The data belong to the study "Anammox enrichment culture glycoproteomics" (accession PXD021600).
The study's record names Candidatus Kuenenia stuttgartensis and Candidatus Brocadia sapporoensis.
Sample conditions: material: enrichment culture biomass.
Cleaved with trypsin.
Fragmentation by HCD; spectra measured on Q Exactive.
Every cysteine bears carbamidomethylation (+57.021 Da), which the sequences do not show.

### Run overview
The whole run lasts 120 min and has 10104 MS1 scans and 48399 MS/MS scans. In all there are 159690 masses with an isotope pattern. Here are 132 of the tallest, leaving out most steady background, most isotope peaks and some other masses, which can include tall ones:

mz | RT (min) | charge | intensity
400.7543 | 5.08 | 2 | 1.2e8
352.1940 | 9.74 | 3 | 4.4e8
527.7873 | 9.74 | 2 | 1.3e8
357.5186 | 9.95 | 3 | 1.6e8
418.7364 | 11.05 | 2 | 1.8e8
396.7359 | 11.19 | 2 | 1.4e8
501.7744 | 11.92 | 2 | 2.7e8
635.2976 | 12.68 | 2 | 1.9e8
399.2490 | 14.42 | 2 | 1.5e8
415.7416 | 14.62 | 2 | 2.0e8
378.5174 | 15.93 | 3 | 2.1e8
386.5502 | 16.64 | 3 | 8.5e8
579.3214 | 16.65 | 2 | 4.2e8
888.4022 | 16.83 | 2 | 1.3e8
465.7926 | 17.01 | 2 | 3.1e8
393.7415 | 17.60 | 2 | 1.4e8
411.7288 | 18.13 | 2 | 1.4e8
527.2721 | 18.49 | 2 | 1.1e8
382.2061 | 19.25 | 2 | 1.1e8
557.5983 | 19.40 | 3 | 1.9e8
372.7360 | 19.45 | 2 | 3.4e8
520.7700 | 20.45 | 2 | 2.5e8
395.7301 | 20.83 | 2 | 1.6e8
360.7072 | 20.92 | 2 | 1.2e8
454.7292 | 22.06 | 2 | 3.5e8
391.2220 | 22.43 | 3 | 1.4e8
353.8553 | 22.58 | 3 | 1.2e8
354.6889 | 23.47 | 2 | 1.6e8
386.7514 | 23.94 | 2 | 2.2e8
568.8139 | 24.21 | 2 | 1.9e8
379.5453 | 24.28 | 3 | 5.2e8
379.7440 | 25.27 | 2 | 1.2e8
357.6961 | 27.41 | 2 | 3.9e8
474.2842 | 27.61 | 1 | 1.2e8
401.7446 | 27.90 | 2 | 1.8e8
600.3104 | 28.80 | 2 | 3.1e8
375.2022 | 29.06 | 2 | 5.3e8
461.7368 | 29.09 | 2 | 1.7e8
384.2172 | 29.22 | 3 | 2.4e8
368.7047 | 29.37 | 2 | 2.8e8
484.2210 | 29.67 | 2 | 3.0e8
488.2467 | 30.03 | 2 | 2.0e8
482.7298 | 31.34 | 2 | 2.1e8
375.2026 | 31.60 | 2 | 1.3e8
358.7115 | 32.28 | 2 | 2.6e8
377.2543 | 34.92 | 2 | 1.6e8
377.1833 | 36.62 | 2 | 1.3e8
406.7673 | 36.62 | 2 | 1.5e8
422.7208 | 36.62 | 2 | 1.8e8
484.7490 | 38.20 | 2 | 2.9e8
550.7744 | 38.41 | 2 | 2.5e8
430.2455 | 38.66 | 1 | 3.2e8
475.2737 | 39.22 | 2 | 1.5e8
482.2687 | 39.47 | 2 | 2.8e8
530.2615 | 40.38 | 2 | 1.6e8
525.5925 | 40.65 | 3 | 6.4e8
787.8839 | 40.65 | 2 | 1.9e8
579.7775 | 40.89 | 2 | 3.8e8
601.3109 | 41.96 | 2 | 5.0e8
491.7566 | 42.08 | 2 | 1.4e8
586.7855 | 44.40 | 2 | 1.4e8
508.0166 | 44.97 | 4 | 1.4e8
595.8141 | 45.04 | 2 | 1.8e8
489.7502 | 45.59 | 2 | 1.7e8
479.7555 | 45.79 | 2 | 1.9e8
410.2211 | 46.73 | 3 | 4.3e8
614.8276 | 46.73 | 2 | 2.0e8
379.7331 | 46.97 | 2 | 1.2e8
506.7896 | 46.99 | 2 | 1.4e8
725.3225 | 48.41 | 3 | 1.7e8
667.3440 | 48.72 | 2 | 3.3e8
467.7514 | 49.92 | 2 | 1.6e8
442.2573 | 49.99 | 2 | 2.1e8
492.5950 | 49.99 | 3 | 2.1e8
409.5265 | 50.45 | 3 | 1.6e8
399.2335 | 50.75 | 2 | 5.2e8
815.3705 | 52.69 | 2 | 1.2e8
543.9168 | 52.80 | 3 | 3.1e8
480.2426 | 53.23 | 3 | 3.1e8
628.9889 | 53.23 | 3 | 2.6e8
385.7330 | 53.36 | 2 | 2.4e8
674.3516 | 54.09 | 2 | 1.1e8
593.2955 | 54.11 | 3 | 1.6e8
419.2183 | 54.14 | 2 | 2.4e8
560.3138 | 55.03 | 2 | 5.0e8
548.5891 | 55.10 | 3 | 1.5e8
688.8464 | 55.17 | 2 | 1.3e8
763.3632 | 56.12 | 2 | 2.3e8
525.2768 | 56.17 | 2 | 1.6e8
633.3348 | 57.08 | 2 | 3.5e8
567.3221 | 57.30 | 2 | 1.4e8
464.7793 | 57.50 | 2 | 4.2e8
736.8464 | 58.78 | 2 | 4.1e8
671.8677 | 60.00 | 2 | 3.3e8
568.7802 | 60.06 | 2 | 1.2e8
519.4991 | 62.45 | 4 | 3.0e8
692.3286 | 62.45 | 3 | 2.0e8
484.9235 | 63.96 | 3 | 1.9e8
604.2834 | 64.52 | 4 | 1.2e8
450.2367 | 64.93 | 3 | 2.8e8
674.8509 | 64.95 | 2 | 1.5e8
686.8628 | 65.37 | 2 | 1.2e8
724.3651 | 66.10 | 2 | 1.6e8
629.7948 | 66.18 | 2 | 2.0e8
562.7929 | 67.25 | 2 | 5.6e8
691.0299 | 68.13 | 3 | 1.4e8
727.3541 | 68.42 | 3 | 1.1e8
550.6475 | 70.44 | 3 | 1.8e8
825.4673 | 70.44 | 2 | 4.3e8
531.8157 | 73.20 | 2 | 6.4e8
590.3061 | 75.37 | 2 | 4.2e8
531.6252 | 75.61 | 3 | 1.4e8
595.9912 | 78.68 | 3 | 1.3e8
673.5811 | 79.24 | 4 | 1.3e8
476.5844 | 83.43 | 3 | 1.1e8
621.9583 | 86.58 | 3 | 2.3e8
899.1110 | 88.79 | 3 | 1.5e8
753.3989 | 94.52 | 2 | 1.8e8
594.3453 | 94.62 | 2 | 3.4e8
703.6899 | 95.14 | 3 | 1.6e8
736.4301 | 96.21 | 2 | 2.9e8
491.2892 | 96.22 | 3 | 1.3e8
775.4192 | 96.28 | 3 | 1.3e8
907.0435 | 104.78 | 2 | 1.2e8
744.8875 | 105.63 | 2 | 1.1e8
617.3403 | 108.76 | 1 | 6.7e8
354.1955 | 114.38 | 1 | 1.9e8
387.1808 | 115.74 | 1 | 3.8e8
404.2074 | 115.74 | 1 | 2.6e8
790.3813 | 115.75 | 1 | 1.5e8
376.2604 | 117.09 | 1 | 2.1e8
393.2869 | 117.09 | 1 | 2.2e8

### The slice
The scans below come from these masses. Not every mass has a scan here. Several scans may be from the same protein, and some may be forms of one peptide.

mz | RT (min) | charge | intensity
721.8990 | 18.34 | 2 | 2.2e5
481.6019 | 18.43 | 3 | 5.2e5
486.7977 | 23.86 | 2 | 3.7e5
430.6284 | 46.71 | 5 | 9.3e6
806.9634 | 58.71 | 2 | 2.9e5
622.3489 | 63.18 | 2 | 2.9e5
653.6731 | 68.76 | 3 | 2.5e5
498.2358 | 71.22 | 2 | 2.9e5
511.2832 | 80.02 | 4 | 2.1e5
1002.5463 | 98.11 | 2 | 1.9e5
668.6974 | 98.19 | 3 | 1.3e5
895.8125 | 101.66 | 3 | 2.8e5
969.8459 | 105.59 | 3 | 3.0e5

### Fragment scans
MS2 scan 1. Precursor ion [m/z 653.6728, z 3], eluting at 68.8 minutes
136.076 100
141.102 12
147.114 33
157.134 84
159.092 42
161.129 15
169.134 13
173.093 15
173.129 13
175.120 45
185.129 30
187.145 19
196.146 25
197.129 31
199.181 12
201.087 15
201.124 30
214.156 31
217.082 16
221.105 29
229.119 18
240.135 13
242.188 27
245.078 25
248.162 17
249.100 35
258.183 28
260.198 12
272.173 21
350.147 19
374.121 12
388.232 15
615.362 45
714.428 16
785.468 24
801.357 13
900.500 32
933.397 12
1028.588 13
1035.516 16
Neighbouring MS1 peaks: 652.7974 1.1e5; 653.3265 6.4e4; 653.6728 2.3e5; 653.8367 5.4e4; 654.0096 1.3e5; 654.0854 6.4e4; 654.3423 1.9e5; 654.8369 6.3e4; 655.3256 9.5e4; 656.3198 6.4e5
Matched peaks: 175.120 y1, 214.156 a2, 388.232 y3, 615.362 y5, 714.428 y6, 785.468 y7, 900.500 y8, 1028.588 y9
Top candidate: QIAEQTMEKDAVNLVNR
P(correct): 0.90
Alternatives: none in contention

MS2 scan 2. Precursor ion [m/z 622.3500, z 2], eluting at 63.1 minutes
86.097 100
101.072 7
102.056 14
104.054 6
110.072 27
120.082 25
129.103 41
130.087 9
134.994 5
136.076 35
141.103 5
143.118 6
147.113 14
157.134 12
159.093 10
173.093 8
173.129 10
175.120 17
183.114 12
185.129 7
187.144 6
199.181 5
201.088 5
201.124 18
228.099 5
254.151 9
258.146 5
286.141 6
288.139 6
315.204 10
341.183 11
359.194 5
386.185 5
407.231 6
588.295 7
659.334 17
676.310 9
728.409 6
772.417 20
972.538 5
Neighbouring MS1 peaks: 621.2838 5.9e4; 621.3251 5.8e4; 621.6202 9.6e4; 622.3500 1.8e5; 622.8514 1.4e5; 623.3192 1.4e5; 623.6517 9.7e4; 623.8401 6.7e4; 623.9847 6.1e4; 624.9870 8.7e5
Matched peaks: 86.097 imm(L/I), 104.054 imm(M), 157.134 int. LA-28, 173.129 a2, 175.120 y1, 183.114 b2-18, 185.129 int. LA, 201.124 b2, 254.151 b3-18, 341.183 b4-18, 359.194 b4, 386.185 y3-17, 588.295 y5, 659.334 y6, 772.417 y7, 972.538 y9
Top candidate: ISASILAANPMR
P(correct): 0.99
Alternatives: none in contention

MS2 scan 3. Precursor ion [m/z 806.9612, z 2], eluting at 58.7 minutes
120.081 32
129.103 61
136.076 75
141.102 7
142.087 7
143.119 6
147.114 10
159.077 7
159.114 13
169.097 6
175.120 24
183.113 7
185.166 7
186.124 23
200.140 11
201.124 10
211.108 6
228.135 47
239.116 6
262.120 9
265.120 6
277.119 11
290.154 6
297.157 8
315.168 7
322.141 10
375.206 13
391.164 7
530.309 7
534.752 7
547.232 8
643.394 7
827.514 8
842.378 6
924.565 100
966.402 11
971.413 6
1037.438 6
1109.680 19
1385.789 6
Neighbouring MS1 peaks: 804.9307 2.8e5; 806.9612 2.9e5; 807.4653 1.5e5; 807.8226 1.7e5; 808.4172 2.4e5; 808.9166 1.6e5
Matched peaks: 120.081 imm(F), 141.102 int. PA-28, 169.097 int. PA, 175.120 y1, 186.124 int. GK, 200.140 a2, 211.108 b2-17, 228.135 b2, 262.120 int. NF, 277.119 int. FE, 297.157 int. EGK-18, 315.168 int. EGK, 375.206 b3, 391.164 int. NFE, 530.309 y5, 643.394 y6, 827.514 y8, 924.565 y9, 1109.680 y11, 1385.789 y13
Top candidate: INFEGKPAIIAANVR
P(correct): 0.90
Alternatives: none in contention

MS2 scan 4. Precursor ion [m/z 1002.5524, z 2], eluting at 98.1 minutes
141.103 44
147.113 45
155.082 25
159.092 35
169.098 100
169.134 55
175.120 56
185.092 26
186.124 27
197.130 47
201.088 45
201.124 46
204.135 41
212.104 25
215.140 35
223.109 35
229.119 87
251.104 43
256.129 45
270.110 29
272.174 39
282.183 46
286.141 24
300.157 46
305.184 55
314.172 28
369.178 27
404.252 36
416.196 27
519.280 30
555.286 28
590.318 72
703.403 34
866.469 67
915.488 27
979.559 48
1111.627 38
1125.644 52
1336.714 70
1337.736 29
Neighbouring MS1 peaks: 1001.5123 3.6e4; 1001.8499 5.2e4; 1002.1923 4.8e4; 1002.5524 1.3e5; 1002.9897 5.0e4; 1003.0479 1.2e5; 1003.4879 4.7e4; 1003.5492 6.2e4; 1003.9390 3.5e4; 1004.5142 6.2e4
Matched peaks: 141.103 int. PA-28, 147.113 y1, 169.098 int. PA, 185.092 int. SP, 186.124 y2-18, 201.124 a2, 204.135 y2, 229.119 b2, 256.129 int. ASP, 282.183 int. PAI, 286.141 int. ADV, 300.157 b3, 305.184 y3, 369.178 b4-18, 404.252 y4, 519.280 y5, 590.318 y6, 703.403 y7, 866.469 y8, 979.559 y9, 1336.714 y13
Top candidate: IDASPAIGNSVIYIADVTGK
P(correct): 0.90
Alternatives: none in contention

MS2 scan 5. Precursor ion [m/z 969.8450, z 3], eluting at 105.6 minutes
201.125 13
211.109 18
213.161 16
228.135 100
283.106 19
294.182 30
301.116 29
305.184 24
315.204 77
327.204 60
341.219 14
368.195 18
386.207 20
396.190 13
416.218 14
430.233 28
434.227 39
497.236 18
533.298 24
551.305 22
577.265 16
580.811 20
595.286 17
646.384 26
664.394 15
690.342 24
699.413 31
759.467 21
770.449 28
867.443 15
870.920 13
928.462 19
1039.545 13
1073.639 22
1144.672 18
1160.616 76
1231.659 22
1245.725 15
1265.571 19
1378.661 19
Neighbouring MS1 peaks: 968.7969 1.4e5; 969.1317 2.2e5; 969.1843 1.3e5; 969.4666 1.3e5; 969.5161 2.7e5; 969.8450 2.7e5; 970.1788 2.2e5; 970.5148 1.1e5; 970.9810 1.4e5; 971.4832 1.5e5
Matched peaks: 283.106 b3-18, 294.182 y2, 301.116 b3, 327.204 int. NVL, 341.219 int. NLL, 396.190 b4-18, 497.236 int. PEGNV, 551.305 y4, 577.265 b5, 580.811 y10(2+), 664.394 y5, 690.342 b6, 1160.616 y10, 1231.659 y11, 1265.571 b12, 1378.661 b13
Top candidate: EGNIYITSTDGNLLAIAPEGNVLWAFK with an M+1 precursor
P(correct): 0.90
Alternatives: none in contention

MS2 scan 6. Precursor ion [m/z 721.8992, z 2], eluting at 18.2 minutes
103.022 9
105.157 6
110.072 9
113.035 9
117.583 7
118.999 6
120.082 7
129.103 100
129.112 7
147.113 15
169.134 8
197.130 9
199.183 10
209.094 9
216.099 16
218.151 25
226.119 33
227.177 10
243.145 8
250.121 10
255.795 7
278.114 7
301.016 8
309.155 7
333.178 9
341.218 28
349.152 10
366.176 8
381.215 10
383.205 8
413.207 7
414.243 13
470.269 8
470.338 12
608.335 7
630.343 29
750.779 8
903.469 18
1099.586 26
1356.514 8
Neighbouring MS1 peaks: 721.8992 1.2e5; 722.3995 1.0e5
Matched peaks: 129.103 y1-18, 147.113 y1, 216.099 b2, 218.151 y2, 333.178 y3, 413.207 int. PTVD, 630.343 y6
Top candidate: TNKPVTATPTVDAK
P(correct): 0.99
Alternatives: none in contention

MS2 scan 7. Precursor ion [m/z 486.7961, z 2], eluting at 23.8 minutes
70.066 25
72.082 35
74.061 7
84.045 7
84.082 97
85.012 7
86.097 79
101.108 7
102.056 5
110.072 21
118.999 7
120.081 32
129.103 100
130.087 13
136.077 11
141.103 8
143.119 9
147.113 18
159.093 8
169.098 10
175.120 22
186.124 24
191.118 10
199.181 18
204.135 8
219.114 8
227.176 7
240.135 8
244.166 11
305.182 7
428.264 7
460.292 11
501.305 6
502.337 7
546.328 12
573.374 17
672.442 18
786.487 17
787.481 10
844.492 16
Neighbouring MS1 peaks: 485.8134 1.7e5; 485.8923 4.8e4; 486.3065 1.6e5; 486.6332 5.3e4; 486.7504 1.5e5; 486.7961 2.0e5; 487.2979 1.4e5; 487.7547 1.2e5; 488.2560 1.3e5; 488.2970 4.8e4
Matched peaks: 72.082 imm(V), 74.061 imm(T), 84.082 imm(K-17), 86.097 imm(L/I), 101.108 a1, 169.098 b2-17, 175.120 y1, 186.124 b2, 502.337 y4, 672.442 y6, 844.492 y8
Top candidate: KGDAVLTLR
P(correct): 0.98
Alternatives: none in contention

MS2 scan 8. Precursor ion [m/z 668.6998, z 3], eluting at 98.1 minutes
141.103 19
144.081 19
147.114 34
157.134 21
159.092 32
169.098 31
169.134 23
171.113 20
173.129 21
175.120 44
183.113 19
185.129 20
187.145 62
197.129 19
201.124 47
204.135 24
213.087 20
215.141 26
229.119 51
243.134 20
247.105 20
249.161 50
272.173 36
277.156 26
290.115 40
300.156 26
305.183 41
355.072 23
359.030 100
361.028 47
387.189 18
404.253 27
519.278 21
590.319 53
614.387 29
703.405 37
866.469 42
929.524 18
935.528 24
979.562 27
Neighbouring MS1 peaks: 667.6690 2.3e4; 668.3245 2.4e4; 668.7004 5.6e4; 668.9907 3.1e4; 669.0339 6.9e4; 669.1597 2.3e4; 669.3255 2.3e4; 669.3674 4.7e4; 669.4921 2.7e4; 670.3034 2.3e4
Same neutral mass as scan 4, in a different charge state and at about the same time. Recurring here: scan 4's y2, y3, y4, y5, y6, y7, y8 and y9.
Matched peaks: 147.114 y1, 201.124 a2, 204.135 y2, 229.119 b2, 300.156 b3, 305.183 y3, 387.189 b4, 404.253 y4, 519.278 y5, 590.319 y6, 703.405 y7, 866.469 y8, 979.562 y9
Top candidate: IDASPAIGNSVIYIADVTGK
P(correct): 0.90
Alternatives: none in contention

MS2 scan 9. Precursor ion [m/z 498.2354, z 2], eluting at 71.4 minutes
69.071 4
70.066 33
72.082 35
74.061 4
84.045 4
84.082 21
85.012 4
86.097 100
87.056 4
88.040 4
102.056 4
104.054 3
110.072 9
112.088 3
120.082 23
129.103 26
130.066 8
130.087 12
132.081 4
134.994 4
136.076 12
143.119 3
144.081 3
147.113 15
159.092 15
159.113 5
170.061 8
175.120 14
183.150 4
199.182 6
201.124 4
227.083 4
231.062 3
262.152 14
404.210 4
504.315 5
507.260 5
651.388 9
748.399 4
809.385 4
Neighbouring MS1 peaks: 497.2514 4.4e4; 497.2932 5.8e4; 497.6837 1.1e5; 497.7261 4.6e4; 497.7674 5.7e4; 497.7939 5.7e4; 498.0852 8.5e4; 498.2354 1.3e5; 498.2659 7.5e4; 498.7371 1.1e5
Matched peaks: 86.097 imm(L/I), 88.040 imm(D), 112.088 imm(R-17), 120.082 imm(F), 159.092 imm(W), 175.120 y1, 262.152 y2, 809.385 y7
Top candidate: WGFDLDSR
P(correct): 0.40
Alternatives: none of these, probability 0.60

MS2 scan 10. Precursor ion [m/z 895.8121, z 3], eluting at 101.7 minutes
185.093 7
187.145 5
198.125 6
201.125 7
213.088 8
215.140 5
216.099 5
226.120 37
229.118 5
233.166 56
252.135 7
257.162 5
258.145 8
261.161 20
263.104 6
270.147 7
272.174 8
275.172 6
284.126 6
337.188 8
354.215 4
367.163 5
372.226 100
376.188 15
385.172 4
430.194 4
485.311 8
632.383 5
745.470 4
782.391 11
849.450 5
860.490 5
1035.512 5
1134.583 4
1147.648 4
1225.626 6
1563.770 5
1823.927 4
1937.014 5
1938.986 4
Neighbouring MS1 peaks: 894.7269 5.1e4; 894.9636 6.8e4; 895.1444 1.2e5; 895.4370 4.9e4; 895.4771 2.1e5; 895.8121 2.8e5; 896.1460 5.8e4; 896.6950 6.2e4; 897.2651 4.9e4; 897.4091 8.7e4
Matched peaks: 185.093 int. DP-28, 187.145 int. TL-28, 198.125 int. PQ-28, 201.125 int. TV, 213.088 int. DP, 215.140 int. TL, 216.099 int. TN, 226.120 int. PQ, 229.118 int. VE, 233.166 a2, 252.135 int. PAT-18, 257.162 y2-18, 258.145 y2-17, 261.161 b2, 263.104 int. FD, 270.147 int. PAT, 275.172 y2, 284.126 int. DPA, 354.215 y3-18, 372.226 y3, 376.188 b3, 385.172 int. DPAT, 430.194 int. TNVD, 485.311 y4, 632.383 y5, 745.470 y6, 860.490 y7, 1823.927 b17
Top candidate: LFDPATVETLHGEVTNVDIFIPQK with an M+2 precursor
P(correct): 0.90
Alternatives: none in contention

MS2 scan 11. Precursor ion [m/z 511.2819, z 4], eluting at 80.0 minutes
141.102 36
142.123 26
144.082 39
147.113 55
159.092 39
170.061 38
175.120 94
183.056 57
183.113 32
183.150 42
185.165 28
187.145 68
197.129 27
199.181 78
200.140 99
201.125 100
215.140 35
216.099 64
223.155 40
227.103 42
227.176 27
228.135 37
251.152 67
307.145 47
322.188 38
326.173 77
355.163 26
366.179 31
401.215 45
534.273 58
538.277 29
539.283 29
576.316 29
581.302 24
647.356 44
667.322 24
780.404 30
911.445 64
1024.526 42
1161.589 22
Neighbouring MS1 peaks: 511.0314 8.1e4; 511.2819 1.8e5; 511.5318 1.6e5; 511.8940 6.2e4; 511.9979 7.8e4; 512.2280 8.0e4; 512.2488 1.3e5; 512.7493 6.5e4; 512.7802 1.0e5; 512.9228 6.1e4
Matched peaks: 175.120 y1, 187.145 a2, 197.129 b2-18, 215.140 b2, 326.173 int. PLD, 366.179 int. DIH, 401.215 y3, 538.277 y4, 539.283 y4 M+1, 576.316 int. PLDIH, 581.302 y9(2+), 667.322 y5, 780.404 y6, 911.445 y7, 1024.526 y8, 1161.589 y9
Top candidate: ITNIPLDIHLMIEHPER with an M+1 precursor
P(correct): 0.98
Alternatives: none in contention

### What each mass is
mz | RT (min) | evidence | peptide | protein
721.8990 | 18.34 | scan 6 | TNKPVTATPTVDAK | yxaL
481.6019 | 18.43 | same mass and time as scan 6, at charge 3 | TNKPVTATPTVDAK | yxaL
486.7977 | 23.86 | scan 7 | KGDAVLTLR | Magnetosome protein MamS/MamX domain-containing protein (Q1Q515)
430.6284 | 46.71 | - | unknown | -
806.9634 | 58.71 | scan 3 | INFEGKPAIIAANVR | Magnetosome protein MamS/MamX domain-containing protein (Q1Q515)
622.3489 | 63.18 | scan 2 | ISASILAANPMR | Rpe
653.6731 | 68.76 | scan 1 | QIAEQTMEKDAVNLVNR | Rpe
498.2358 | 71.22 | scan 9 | WGFDLDSR (only a guess) | yxaL, if the peptide is right
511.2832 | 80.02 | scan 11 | ITNIPLDIHLMIEHPER with an M+1 precursor | Rpe
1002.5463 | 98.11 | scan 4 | IDASPAIGNSVIYIADVTGK | yxaL
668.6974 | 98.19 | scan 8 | IDASPAIGNSVIYIADVTGK | yxaL
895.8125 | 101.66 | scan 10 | LFDPATVETLHGEVTNVDIFIPQK with an M+2 precursor | Magnetosome protein MamS/MamX domain-containing protein (Q1Q515)
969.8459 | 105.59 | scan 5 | EGNIYITSTDGNLLAIAPEGNVLWAFK with an M+1 precursor | yxaL

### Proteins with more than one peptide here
- Scans 1, 2 and 11: 3 peptides of Ribulose-phosphate 3-epimerase (Rpe, Q1PZ79, Kuenenia stuttgartiensis). These scans cover residues 7-18, 60-76 and 216-232 of its 232 residues.
- Scans 3, 7 and 10: 3 peptides of Magnetosome protein MamS/MamX domain-containing protein (KsCSTR_31110, Q1Q515, Kuenenia stuttgartiensis). These scans cover residues 47-70 and 117-140 of its 154 residues.
- Scans 4, 5, 6 and 8: 3 peptides of Putative beta-propeller protein YxaL (yxaL, Q1Q044, Kuenenia stuttgartiensis). These scans cover residues 84-110, 236-255 and 311-324 of its 381 residues. Scan 9 may belong here too.